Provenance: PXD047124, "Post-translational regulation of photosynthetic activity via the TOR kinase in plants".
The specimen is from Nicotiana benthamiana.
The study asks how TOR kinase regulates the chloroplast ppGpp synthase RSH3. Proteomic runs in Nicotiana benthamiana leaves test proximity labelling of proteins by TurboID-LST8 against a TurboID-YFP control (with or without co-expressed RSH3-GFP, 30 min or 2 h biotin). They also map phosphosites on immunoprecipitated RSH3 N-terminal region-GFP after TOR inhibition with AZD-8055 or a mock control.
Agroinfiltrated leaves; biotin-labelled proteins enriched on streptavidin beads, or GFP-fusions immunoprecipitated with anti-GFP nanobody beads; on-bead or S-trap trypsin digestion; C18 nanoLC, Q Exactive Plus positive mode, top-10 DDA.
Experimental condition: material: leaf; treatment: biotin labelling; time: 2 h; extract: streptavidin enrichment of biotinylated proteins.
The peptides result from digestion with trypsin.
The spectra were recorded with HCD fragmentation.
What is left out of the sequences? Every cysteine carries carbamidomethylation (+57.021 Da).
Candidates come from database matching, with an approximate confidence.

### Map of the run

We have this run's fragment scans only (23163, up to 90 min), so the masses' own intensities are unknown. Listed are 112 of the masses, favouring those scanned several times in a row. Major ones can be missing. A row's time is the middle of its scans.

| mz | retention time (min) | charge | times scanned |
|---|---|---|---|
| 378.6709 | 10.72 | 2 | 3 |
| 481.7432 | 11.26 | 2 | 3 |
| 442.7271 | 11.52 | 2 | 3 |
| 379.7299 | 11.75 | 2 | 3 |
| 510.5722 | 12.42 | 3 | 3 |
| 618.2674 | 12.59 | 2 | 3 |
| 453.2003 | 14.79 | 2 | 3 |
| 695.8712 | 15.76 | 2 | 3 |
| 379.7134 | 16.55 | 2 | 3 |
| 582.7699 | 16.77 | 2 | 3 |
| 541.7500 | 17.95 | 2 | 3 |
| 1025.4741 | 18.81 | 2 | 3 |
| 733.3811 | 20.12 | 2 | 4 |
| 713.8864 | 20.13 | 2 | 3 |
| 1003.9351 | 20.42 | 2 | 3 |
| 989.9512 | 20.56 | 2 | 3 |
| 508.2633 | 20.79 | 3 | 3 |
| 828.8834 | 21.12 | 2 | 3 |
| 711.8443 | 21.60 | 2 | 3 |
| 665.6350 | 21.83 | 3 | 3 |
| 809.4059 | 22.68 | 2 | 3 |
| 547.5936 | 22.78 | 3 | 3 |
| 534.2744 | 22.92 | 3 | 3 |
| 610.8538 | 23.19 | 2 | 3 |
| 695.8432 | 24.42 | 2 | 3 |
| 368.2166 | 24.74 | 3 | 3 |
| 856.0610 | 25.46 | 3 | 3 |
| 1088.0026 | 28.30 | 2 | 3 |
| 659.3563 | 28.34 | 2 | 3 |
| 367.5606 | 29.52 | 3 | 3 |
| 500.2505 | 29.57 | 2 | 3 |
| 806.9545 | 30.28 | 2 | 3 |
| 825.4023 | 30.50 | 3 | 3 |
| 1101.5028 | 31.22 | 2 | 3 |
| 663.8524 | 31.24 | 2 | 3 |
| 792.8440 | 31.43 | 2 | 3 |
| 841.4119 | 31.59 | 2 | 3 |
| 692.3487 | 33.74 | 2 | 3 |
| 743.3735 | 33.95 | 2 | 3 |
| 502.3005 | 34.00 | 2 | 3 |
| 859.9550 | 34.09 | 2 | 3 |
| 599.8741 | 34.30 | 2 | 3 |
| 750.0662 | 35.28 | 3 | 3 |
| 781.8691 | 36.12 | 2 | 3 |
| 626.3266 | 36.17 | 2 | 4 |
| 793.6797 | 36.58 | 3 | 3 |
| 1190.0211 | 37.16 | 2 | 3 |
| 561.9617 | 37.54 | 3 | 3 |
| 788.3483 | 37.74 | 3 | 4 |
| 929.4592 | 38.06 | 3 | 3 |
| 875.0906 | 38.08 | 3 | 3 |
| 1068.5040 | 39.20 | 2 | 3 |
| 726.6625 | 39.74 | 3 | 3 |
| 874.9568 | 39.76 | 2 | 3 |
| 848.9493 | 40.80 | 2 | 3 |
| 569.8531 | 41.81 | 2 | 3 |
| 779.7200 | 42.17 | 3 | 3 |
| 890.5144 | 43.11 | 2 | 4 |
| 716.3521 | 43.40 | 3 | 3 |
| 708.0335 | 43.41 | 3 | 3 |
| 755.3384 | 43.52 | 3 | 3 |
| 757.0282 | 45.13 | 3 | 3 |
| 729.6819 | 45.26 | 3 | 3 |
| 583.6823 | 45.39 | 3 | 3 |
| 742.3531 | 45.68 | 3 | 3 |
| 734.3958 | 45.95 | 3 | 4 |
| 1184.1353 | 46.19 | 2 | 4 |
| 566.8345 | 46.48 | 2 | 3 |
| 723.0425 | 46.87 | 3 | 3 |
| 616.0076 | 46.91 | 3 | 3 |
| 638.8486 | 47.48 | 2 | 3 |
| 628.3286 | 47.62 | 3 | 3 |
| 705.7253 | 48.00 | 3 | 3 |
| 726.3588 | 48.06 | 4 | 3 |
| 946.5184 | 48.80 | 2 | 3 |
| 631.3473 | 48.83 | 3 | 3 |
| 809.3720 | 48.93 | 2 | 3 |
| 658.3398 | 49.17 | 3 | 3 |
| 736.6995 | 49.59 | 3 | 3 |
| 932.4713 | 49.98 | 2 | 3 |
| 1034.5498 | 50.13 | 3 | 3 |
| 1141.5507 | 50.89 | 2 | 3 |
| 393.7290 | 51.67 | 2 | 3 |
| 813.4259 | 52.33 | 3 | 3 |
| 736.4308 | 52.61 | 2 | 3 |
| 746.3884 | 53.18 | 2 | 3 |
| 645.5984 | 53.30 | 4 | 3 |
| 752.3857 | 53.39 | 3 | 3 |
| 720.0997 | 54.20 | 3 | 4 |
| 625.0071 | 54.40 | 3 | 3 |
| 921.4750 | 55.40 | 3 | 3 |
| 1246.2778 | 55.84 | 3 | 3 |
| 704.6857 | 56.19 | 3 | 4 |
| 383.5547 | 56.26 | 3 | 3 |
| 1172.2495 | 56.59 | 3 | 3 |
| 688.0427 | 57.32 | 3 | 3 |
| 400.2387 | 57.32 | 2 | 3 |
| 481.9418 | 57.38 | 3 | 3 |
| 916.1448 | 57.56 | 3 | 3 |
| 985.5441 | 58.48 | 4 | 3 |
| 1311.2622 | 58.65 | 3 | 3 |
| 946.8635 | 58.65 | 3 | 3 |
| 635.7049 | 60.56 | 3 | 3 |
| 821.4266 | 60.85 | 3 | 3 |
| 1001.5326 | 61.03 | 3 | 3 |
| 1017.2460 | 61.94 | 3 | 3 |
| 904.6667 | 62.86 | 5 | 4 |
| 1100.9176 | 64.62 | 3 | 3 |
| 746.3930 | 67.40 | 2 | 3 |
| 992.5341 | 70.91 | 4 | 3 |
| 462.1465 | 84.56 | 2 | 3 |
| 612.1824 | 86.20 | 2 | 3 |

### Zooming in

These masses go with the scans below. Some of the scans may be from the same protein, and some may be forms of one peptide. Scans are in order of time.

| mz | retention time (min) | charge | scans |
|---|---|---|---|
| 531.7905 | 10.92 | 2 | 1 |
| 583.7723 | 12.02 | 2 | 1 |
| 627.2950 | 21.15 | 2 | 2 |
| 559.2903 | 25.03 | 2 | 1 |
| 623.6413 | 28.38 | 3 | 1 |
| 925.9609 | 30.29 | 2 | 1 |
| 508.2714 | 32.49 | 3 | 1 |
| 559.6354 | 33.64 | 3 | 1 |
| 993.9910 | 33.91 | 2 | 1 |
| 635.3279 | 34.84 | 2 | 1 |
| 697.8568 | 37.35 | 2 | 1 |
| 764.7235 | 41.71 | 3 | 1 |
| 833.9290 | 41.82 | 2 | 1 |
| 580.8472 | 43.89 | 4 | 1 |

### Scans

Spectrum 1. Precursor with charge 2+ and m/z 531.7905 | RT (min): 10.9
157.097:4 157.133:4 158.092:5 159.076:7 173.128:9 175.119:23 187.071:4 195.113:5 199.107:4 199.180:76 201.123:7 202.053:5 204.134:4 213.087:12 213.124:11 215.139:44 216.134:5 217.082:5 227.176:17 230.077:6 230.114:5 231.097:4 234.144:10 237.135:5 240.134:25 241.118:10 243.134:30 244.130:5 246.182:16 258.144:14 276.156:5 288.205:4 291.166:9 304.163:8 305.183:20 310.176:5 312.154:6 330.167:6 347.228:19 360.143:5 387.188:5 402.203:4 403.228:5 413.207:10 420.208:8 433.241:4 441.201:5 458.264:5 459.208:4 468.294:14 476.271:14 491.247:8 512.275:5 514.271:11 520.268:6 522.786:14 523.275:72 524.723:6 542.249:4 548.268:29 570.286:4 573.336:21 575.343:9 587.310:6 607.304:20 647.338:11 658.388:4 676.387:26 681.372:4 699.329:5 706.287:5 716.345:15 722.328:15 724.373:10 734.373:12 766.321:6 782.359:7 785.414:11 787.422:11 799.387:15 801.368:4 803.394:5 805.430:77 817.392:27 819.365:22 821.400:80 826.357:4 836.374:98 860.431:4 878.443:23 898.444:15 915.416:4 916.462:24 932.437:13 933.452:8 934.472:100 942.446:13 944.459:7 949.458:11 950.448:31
Identified fragments: 240.134 = b2-H2O, 241.118 = b2-NH3, 246.182 = y2, 258.144 = b2, 312.154 = internal ETV-H2O, 330.167 = internal ETV, 347.228 = y3, 387.188 = b3, 458.264 = y4-H2O, 459.208 = internal EETV, 476.271 = y4, 522.786 = precursor-H2O 2+, 523.275 = precursor-NH3 2+, 575.343 = y5, 676.387 = y6, 716.345 = b6, 787.422 = y7-H2O, 799.387 = b7-H2O, 805.430 = y7, 817.392 = b7, 898.444 = b8-H2O, 916.462 = b8, 934.472 = y8
Ranking:
#1 KEETVETVK, probability 90%
Source protein: Large ribosomal subunit protein uL10c (LOC104220685, A0A1U7VU67, Nicotiana sylvestris)

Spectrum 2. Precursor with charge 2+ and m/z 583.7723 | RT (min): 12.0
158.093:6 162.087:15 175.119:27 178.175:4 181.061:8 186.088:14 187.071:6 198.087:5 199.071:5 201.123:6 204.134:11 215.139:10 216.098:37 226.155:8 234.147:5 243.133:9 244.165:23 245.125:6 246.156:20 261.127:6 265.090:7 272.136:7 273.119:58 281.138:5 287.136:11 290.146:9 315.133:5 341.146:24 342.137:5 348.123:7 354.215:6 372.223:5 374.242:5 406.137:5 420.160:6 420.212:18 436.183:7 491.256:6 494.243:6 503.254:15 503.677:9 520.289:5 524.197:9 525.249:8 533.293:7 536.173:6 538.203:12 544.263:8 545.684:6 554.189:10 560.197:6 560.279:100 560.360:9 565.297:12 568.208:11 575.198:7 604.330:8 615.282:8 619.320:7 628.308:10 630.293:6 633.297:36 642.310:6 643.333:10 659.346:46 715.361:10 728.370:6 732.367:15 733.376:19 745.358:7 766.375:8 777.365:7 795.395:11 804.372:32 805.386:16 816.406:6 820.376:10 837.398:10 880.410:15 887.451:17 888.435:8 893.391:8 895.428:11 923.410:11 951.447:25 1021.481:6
Identified fragments: 198.087 = b2-H2O, 199.071 = b2-NH3, 204.134 = y2, 216.098 = b2, 287.136 = b3, 420.212 = y4, 533.293 = y5, 604.330 = y6, 715.361 = y7-H2O, 733.376 = y7, 816.406 = y8-CH4SO, 880.410 = y8, 887.451 = y9-CH4SO, 951.447 = y9
Ranking:
#1 SQAM[+15.9949]EAISEGK, probability 99%
Source protein: FAM10 family protein At4g22670-like isoform X1 (LOC104229745, A0A1U7WQ81, Nicotiana sylvestris)

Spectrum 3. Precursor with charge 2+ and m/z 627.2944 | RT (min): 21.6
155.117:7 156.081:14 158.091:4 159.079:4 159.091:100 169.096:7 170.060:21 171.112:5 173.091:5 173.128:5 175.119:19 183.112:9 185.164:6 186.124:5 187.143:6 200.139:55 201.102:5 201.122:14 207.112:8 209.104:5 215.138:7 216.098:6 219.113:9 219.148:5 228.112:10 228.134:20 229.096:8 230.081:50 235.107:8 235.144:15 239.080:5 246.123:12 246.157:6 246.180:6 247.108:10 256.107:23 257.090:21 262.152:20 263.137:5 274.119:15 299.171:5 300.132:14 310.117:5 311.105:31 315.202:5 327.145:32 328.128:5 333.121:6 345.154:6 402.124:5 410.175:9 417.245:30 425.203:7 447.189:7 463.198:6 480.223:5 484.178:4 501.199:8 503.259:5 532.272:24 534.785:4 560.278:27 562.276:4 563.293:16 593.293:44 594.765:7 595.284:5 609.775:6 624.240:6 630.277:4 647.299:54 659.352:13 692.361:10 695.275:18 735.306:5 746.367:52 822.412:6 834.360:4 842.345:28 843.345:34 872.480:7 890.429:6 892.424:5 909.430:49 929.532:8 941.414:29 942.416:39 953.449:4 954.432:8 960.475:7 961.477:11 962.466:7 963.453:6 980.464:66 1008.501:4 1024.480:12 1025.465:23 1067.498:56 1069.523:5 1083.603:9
Identified fragments: 159.091 = imm(W), 246.123 = a2, 246.180 = y2, 256.107 = b2-H2O, 274.119 = b2, 327.145 = b3-H2O, 345.154 = b3, 402.124 = internal DDGN, 417.245 = y4, 532.272 = y5, 630.277 = y6-NH3, 647.299 = y6, 746.367 = y7, 909.430 = y8, 980.464 = y9, 1067.498 = y10
Ranking:
#1 WSAYVDDGNVK, probability 99%
Source protein: Glutaredoxin-dependent peroxiredoxin (LOC104217752, A0A1U7VE85, Nicotiana sylvestris)
Further peaks fit a co-eluting peptide: YM[+15.9949]VFACSDSR (2+, m/z 626.26): 175.119 = y1, 262.152 = y2, 311.105 = b2, 410.175 = b3, 624.240 = y5, 695.275 = y6, 842.345 = y7, 941.414 = y8

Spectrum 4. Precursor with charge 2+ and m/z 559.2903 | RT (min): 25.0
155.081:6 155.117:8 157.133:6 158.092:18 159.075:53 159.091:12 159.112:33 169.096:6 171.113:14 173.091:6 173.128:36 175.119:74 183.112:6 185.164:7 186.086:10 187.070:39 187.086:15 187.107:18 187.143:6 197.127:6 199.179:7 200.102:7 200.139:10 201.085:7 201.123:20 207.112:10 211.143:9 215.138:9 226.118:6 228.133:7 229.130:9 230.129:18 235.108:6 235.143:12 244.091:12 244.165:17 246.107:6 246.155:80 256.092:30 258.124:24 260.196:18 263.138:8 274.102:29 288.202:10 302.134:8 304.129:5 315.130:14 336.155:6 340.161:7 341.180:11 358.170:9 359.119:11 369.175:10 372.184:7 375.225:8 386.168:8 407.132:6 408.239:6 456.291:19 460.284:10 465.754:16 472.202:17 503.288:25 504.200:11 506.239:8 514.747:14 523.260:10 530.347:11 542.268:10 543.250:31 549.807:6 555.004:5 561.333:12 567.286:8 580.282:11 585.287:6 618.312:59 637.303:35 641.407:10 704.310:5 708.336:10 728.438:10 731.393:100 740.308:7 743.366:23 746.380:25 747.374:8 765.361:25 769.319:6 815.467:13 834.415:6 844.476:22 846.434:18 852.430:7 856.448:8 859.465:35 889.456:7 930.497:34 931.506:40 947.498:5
Identified fragments: 159.075 = a2, 187.070 = b2, 246.107 = a3, 256.092 = b3-H2O, 260.196 = y2, 274.102 = b3, 359.119 = internal DQD, 369.175 = b4-H2O, 375.225 = y3, 472.202 = internal IDQD, 503.288 = y4, 618.312 = y5, 731.393 = y6, 743.366 = b7, 844.476 = y7, 931.506 = y8
Ranking:
#1 DASIIDQDLK, probability 99%
Source protein: Dolichyl-diphosphooligosaccharide--protein glycosyltransferase subunit 2 (LOC104236922, A0A1U7XQS2, Nicotiana sylvestris)

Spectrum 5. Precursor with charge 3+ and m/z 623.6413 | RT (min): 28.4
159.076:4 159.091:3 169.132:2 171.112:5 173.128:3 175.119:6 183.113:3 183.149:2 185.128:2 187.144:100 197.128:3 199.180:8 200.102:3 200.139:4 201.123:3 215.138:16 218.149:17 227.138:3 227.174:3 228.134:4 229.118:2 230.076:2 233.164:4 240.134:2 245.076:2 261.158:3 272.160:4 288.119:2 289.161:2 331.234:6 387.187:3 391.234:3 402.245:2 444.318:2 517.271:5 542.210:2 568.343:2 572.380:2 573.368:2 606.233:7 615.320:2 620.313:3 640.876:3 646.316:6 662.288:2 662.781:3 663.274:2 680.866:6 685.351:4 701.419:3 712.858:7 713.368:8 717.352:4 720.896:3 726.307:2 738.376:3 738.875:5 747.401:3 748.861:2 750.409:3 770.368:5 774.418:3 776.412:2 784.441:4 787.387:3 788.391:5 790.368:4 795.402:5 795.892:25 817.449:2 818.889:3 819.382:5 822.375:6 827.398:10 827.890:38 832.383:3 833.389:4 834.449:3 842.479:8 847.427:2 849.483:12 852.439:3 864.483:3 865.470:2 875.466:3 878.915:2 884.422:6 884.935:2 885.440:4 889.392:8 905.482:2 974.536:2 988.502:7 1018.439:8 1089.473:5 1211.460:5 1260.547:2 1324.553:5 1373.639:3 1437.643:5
Identified fragments: 187.144 = a2, 197.128 = b2-H2O, 200.139 = y2-H2O, 201.123 = y2-NH3, 215.138 = b2, 218.149 = y2, 331.234 = y3, 444.318 = y4, 572.380 = y5, 680.866 = y11-CH4SO 2+, 701.419 = y6, 712.858 = y11 2+, 738.376 = y12-CH4SO 2+, 738.875 = y12-CH4SO 2+ 13C, 770.368 = y12 2+, 795.892 = y13-CH4SO 2+, 818.889 = y13-H2O 2+, 819.382 = y13-NH3 2+, 827.890 = y13 2+, 864.483 = y7
Ranking:
#1 TLN[+0.9840]DM[+15.9949]RQEYEQLIAK, probability 85%
#2 TLNDM[+15.9949]RQ[+0.9840]EYEQLIAK, probability 5%
The fragments leave the site open.
Source protein: Keratin, type I cytoskeletal 9 (KRT9, P35527, Homo sapiens) (or a close relative), a common contaminant

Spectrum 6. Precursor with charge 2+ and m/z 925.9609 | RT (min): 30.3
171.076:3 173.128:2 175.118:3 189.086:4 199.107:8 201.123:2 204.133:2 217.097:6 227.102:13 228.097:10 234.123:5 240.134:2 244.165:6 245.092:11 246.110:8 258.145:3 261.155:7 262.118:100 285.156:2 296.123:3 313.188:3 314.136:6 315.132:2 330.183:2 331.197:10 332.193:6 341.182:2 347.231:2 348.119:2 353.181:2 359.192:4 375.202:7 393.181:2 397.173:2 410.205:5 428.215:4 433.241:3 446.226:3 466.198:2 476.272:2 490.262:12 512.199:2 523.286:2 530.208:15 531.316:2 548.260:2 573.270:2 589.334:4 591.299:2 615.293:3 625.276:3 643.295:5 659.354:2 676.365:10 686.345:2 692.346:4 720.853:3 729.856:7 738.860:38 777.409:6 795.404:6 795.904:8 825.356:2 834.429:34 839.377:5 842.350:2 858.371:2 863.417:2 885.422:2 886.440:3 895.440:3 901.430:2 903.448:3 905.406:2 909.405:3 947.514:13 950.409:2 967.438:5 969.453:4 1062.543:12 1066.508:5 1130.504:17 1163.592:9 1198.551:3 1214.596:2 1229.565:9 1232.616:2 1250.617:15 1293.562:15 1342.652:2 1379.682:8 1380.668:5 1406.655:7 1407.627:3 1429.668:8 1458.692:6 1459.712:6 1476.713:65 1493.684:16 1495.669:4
Identified fragments: 199.107 = internal PE-CO, 204.133 = y2, 227.102 = internal PE, 234.123 = a2, 240.134 = internal VGT-H2O, 245.092 = b2-NH3, 258.145 = internal VGT, 261.155 = y3, 262.118 = b2, 296.123 = internal PES-H2O, 314.136 = internal PES, 332.193 = y4, 375.202 = b3, 433.241 = y5, 490.262 = y6, 530.208 = internal PESTD, 589.334 = y7, 643.295 = internal PESTDI, 676.365 = y8, 729.856 = y16-H2O 2+, 738.860 = y16 2+, 777.409 = y9, 795.404 = y17 2+, 795.904 = y17 2+ 13C, 834.429 = y10, 947.514 = y11, 1062.543 = y12, 1163.592 = y13, 1232.616 = y14-H2O, 1250.617 = y14, 1379.682 = y15, 1458.692 = y16-H2O, 1476.713 = y16
Ranking:
#1 FNIPESTDIGTSVGTAGGK, probability 99%
Source protein: Respiratory burst oxidase homolog (NbrbohB, Q84KK7, Nicotiana benthamiana)
Further peaks fit a co-eluting peptide: STGISLYYQM[+15.9949]TDESLK (2+, m/z 926.44): 189.086 = b2, 246.110 = b3, 347.231 = y3, 359.192 = b4, 446.226 = b5, 476.272 = y4, 591.299 = y5, 692.346 = y6, 839.377 = y7, 967.438 = y8, 1130.504 = y9, 1293.562 = y10, 1406.655 = y11, 1493.684 = y12

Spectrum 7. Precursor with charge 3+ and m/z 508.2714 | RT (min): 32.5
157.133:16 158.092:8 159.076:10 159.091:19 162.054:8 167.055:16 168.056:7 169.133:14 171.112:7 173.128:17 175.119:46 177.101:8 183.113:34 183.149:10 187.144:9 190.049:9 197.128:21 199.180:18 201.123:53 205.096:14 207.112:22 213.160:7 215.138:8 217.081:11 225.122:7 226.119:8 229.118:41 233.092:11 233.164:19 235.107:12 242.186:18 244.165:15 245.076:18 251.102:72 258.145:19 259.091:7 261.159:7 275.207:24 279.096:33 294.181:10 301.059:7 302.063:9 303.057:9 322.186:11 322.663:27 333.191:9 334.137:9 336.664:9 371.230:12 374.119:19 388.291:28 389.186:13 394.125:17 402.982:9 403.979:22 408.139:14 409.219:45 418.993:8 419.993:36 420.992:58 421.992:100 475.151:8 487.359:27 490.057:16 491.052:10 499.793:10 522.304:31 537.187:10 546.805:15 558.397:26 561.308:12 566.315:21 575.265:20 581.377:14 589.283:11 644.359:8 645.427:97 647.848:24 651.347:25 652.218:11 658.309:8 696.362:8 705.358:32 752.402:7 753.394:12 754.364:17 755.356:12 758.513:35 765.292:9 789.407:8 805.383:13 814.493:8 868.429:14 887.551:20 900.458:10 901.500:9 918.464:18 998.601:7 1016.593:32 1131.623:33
Identified fragments: 201.123 = a2, 229.118 = b2, 258.145 = internal SAV, 275.207 = y2, 371.230 = internal ISAV, 374.119 = internal DEE, 388.291 = y3, 394.125 = internal DYD, 408.139 = internal YDE, 487.359 = y4, 499.793 = y9-H2O 2+, 558.397 = y5, 566.315 = y10 2+, 645.427 = y6, 647.848 = y11 2+, 705.358 = y12 2+, 758.513 = y7, 765.292 = b6, 887.551 = y8, 1016.593 = y9, 1131.623 = y10
Ranking:
#1 LDYDEEISAVLKK, probability 99%
Source protein: FAM10 family protein At4g22670-like isoform X1 (LOC104229745, A0A1U7WQ81, Nicotiana sylvestris)

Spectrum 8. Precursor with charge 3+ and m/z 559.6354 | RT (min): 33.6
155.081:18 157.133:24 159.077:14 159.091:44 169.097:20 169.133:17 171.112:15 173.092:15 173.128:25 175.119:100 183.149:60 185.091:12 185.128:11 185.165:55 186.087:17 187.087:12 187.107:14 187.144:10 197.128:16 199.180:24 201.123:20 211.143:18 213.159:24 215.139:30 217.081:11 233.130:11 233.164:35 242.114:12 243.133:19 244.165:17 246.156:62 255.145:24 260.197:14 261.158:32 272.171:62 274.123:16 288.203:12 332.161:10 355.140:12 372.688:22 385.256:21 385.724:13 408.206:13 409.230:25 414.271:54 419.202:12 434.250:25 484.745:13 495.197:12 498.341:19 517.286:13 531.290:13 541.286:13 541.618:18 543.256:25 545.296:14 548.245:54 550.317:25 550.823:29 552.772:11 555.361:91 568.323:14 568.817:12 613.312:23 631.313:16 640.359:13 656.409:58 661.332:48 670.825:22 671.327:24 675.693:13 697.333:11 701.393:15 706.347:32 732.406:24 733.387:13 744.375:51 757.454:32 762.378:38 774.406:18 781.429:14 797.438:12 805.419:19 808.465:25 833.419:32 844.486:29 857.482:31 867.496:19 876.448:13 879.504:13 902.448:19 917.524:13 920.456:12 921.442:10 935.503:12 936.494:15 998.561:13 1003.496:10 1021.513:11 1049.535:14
Identified fragments: 175.119 = y1, 255.145 = y2-NH3, 272.171 = y2, 372.688 = b6-H2O 2+, 385.256 = y3, 408.206 = b7-H2O 2+, 419.202 = b3, 498.341 = y4, 548.245 = b4, 552.772 = b10-H2O 2+, 555.361 = y5, 656.409 = y6, 661.332 = b5, 744.375 = b6-H2O, 757.454 = y7, 762.378 = b6, 805.419 = a7, 833.419 = b7, 844.486 = y8, 902.448 = b8-H2O, 920.456 = b8, 998.561 = y10-H2O, 1003.496 = b9-H2O, 1021.513 = b9
Ranking:
#1 RFDEITASTTGLLPR, probability 99%
Source protein: Respiratory burst oxidase homolog (NbrbohB, Q84KK7, Nicotiana benthamiana)

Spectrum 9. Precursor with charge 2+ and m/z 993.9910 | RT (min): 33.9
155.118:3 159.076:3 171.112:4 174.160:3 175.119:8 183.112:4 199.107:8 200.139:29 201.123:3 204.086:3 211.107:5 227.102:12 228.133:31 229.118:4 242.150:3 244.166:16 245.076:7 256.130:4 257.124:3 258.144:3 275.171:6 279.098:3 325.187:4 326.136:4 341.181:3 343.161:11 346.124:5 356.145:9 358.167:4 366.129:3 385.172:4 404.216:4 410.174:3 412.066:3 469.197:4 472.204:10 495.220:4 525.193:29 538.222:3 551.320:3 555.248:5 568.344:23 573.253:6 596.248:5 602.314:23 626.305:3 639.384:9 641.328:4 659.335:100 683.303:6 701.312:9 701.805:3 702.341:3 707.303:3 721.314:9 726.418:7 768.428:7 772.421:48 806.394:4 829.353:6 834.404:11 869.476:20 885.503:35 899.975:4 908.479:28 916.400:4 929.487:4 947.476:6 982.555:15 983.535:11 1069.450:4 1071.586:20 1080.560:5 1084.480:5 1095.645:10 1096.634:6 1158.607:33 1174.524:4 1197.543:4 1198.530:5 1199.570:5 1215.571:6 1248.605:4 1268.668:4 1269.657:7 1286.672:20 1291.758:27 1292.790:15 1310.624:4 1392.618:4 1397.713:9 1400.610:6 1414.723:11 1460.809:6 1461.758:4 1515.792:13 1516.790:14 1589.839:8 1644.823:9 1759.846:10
Identified fragments: 171.112 = internal LG, 199.107 = internal PT, 200.139 = a2, 201.123 = internal LD-CO, 211.107 = b2-NH3, 228.133 = b2, 229.118 = internal LD, 245.076 = internal DE, 256.130 = internal GPT, 257.124 = internal QQ, 258.144 = y2-NH3, 275.171 = y2, 326.136 = b3-NH3, 343.161 = b3, 346.124 = internal DET, 385.172 = internal GPTE, 404.216 = y3, 472.204 = b4, 555.248 = b5-H2O, 573.253 = b5, 602.314 = y5, 641.328 = y6-H2O, 659.335 = y6, 683.303 = b6-H2O, 701.312 = b6, 772.421 = y7, 885.503 = y8, 916.400 = b8, 1071.586 = y9, 1084.480 = b9-H2O, 1158.607 = y10, 1197.543 = b10-H2O, 1198.530 = b10-NH3, 1215.571 = b10, 1268.668 = y11-H2O, 1269.657 = y11-NH3, 1286.672 = y11, 1310.624 = b11-H2O, 1397.713 = y12-NH3, 1414.723 = y12, 1515.792 = y13, 1516.790 = y13 13C, 1644.823 = y14, 1759.846 = y15
Ranking:
#1 NLDETQQSWLLGPTEQK, probability 99%
Source protein: Endoglucanase (LOC104221504, A0A1U7W9F7, Nicotiana sylvestris)

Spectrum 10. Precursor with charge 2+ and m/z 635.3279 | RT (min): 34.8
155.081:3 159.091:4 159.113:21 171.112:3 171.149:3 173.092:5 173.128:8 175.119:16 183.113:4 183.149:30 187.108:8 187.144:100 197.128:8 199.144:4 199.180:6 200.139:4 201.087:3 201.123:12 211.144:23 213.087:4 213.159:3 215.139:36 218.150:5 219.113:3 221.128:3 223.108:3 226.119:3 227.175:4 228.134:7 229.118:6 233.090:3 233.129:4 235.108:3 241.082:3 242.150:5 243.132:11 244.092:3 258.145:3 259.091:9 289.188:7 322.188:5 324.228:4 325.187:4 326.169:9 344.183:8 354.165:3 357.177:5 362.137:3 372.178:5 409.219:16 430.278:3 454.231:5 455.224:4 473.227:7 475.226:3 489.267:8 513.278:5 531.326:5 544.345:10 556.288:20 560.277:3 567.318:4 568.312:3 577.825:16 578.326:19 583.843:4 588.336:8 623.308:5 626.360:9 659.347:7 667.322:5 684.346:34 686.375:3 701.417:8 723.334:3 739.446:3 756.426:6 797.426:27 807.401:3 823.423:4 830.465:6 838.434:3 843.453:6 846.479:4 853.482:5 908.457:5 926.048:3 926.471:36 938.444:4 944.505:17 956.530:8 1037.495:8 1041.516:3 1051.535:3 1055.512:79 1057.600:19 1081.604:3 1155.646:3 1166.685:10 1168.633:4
Identified fragments: 175.119 = y1, 187.144 = a2, 197.128 = b2-H2O, 215.139 = b2, 235.108 = internal FS, 241.082 = internal EE-H2O, 242.150 = internal IQ, 243.132 = internal LE, 259.091 = internal EE, 322.188 = y2, 326.169 = b3-H2O, 344.183 = b3, 354.165 = internal LEE-H2O, 372.178 = internal LEE, 409.219 = y3, 455.224 = y7-NH3 2+, 473.227 = b4, 556.288 = y4, 667.322 = y5-NH3, 684.346 = y5, 797.426 = y6, 908.457 = y7-H2O, 926.471 = y7, 1037.495 = y8-H2O, 1055.512 = y8
Ranking:
#1 TLEEIQFSFR, probability 99%
Source protein: Sugar transporter ERD6-like 6 (LOC104212635, A0A1U7UW47, Nicotiana sylvestris)

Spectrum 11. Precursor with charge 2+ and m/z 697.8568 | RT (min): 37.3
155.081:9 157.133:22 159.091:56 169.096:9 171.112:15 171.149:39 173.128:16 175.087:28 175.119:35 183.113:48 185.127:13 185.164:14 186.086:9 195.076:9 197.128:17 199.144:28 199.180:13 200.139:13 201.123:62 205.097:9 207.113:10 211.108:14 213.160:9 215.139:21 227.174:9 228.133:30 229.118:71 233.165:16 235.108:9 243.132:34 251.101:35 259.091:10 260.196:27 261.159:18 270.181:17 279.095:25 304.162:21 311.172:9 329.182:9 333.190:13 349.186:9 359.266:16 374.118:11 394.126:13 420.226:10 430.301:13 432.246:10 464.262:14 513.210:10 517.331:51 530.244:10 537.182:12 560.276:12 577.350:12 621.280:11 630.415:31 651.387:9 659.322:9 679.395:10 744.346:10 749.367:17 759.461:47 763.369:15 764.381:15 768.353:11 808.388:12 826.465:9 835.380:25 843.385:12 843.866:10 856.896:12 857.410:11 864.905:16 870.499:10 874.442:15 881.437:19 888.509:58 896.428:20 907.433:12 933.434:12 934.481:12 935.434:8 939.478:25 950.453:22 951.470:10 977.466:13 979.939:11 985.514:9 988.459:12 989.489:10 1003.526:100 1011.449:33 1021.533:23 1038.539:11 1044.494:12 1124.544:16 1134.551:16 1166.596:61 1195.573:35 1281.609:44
Relative to scan 7, the neutral mass is about 128.09 Da lighter. Shared peaks include that scan's b2. Moved by the same mass: that scan's y3 to 260.196 (y2 here), y4 to 359.266 (y3 here), y5 to 430.301 (y4 here), y6 to 517.331 (y5 here), y7 to 630.415 (y6 here).
Identified fragments: 201.123 = a2, 211.108 = b2-H2O, 229.118 = b2, 260.196 = y2, 359.266 = y3, 374.118 = internal DEE, 394.126 = internal DYD, 430.301 = y4, 517.331 = y5, 537.182 = internal YDEE, 630.415 = y6, 759.461 = y7, 870.499 = y8-H2O, 888.509 = y8, 985.514 = y9-H2O, 1003.526 = y9, 1166.596 = y10, 1281.609 = y11
Ranking:
#1 LDYDEEISAVLK, probability 99%
Source protein: FAM10 family protein At4g22670-like isoform X1 (LOC104229745, A0A1U7WQ81, Nicotiana sylvestris)

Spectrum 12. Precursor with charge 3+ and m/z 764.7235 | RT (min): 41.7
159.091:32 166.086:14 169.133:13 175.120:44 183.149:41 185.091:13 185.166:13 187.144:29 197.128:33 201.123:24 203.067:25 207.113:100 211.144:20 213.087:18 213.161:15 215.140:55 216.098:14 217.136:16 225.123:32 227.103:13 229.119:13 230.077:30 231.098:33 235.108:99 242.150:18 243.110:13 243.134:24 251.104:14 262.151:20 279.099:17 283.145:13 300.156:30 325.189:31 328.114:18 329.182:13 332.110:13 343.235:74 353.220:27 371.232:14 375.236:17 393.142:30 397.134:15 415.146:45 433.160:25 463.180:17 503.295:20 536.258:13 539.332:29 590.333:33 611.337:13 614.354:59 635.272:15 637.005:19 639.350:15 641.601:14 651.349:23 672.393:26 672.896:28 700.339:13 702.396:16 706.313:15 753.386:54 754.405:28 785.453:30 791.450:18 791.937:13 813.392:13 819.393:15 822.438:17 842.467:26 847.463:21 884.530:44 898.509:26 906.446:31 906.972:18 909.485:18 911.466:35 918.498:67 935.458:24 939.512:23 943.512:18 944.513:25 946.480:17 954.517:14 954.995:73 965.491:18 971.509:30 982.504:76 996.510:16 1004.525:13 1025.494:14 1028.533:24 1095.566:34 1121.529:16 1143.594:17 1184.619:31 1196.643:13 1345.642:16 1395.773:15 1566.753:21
Identified fragments: 207.113 = a2, 235.108 = b2, 343.235 = y3, 637.005 = y18 3+, 785.453 = y8, 791.450 = y15 2+, 884.530 = y9, 946.480 = y18-NH3 2+, 954.995 = y18 2+, 1028.533 = y19 2+, 1395.773 = y13
Ranking:
#1 AYFPDDSVFNHIVGSNLAPVK with an M+2 precursor, probability 80%
#2 something else, probability 20%
Source protein: phosphoribosylformylglycinamidine synthase (LOC107771670, A0A1S3Y367, Nicotiana tabacum), if the peptide is right

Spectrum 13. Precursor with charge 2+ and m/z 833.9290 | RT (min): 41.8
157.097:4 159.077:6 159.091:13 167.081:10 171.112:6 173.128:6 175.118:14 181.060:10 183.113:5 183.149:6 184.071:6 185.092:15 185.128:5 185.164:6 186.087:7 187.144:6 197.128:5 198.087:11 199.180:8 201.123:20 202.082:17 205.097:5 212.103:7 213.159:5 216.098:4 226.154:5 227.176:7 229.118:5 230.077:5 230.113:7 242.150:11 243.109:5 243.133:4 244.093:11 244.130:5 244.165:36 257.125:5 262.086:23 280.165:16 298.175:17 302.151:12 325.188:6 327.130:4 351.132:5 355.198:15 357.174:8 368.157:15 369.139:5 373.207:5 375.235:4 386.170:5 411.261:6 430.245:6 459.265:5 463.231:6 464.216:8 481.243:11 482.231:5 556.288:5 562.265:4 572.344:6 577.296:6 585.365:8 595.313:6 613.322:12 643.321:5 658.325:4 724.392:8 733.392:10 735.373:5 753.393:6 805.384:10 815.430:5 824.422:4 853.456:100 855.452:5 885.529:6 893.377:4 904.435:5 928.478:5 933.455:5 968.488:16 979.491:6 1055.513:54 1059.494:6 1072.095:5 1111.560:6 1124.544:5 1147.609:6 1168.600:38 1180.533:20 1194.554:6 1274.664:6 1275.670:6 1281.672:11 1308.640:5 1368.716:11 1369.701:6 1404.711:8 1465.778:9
Identified fragments: 175.118 = y1, 184.071 = b2-H2O, 202.082 = b2, 280.165 = internal PSI-H2O, 298.175 = internal PSI, 368.157 = b4-H2O, 369.139 = b4-NH3, 386.170 = b4, 411.261 = internal PSIL, 481.243 = b5-H2O, 482.231 = b5-NH3, 556.288 = y4, 595.313 = b6-NH3, 613.322 = internal PSILSN[+0.9840], 724.392 = y13-H2O 2+, 733.392 = y13 2+, 853.456 = y7, 968.488 = y8, 1055.513 = y9, 1111.560 = b11, 1168.600 = y10, 1281.672 = y11, 1368.716 = y12, 1465.778 = y13
Ranking:
#1 SNPSILSN[+0.9840]PSLSFFR, probability 99%
Source protein: a variant or close relative of FAM10 family protein At4g22670-like isoform X1 (LOC104229745, A0A1U7WQ81, Nicotiana sylvestris)

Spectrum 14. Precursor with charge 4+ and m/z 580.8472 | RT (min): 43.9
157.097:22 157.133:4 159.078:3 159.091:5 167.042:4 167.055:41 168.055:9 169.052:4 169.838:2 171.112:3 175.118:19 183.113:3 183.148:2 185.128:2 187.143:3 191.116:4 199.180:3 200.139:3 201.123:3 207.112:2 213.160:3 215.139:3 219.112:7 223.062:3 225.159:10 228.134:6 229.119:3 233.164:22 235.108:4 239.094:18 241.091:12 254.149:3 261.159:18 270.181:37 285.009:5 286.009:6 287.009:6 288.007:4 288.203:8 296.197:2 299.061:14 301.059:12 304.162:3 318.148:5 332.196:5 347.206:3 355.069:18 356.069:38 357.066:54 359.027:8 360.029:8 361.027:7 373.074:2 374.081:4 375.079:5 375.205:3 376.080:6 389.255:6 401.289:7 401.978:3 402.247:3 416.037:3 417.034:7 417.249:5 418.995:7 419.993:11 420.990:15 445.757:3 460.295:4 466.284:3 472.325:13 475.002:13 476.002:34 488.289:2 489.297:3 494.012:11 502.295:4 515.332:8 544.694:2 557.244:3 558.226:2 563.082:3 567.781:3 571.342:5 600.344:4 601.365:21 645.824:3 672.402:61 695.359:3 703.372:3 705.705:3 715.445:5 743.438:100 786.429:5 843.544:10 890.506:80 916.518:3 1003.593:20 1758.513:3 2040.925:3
Identified fragments: 175.118 = y1, 213.160 = b2, 332.196 = internal LFA, 445.757 = y8 2+, 502.295 = y9 2+, 672.402 = y6, 743.438 = y7, 890.506 = y8, 1003.593 = y9
Ranking:
#1 LVFLFAGIAIASLIFALLPSSR with an M+1 precursor, probability 40%
#2 IVFLFAGIAIASLIFALLPSSR with an M+1 precursor, probability 40%
#3 something else, probability 20%
I/L variants: identical fragment masses.
Source protein: UDP-glucuronate decarboxylase (LOC104228352, A0A1U7WP76, Nicotiana sylvestris), if the peptide is right

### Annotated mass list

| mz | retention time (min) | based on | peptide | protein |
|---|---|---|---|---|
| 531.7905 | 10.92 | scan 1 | KEETVETVK | Large ribosomal subunit protein uL10c (A0A1U7VU67) |
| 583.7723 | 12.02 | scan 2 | SQAM[+15.9949]EAISEGK | FAM10 family protein At4g22670-like isoform X1 (A0A1U7WQ81) |
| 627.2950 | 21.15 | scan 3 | WSAYVDDGNVK | Glutaredoxin-dependent peroxiredoxin (A0A1U7VE85) |
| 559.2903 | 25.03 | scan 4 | DASIIDQDLK | Dolichyl-diphosphooligosaccharide--protein glycosyltransferase subunit 2 (A0A1U7XQS2) |
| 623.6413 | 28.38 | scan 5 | TLN[+0.9840]DM[+15.9949]RQEYEQLIAK (site uncertain) | KRT9 of Homo sapiens (or a close relative), a contaminant |
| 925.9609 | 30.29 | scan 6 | FNIPESTDIGTSVGTAGGK | NbrbohB |
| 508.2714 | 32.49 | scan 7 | LDYDEEISAVLKK | FAM10 family protein At4g22670-like isoform X1 (A0A1U7WQ81) |
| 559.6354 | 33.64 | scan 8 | RFDEITASTTGLLPR | NbrbohB |
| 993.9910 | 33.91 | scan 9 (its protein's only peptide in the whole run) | NLDETQQSWLLGPTEQK | Endoglucanase (A0A1U7W9F7) (rests on one peptide) |
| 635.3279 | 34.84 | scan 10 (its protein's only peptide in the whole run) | TLEEIQFSFR | Sugar transporter ERD6-like 6 (A0A1U7UW47) (rests on one peptide) |
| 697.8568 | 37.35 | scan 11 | LDYDEEISAVLK | FAM10 family protein At4g22670-like isoform X1 (A0A1U7WQ81) |
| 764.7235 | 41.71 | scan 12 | AYFPDDSVFNHIVGSNLAPVK with an M+2 precursor (uncertain) | phosphoribosylformylglycinamidine synthase (A0A1S3Y367), if the peptide is right |
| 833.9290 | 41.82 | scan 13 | SNPSILSN[+0.9840]PSLSFFR | a variant or close relative of FAM10 family protein At4g22670-like isoform X1 (A0A1U7WQ81) |
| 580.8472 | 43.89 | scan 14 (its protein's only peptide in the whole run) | LVFLFAGIAIASLIFALLPSSR with an M+1 precursor (only a guess) | UDP-glucuronate decarboxylase (A0A1U7WP76), if the peptide is right (rests on one peptide) |

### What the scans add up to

- Scans 2, 7, 11 and 13: 4 peptides of FAM10 family protein At4g22670-like isoform X1 (LOC104229745, A0A1U7WQ81, Nicotiana sylvestris) or of its close relatives.
- Scans 6 and 8: 2 peptides of Respiratory burst oxidase homolog (NbrbohB, Q84KK7, Nicotiana benthamiana). These scans cover residues 47-65 and 181-195 of its 939 residues.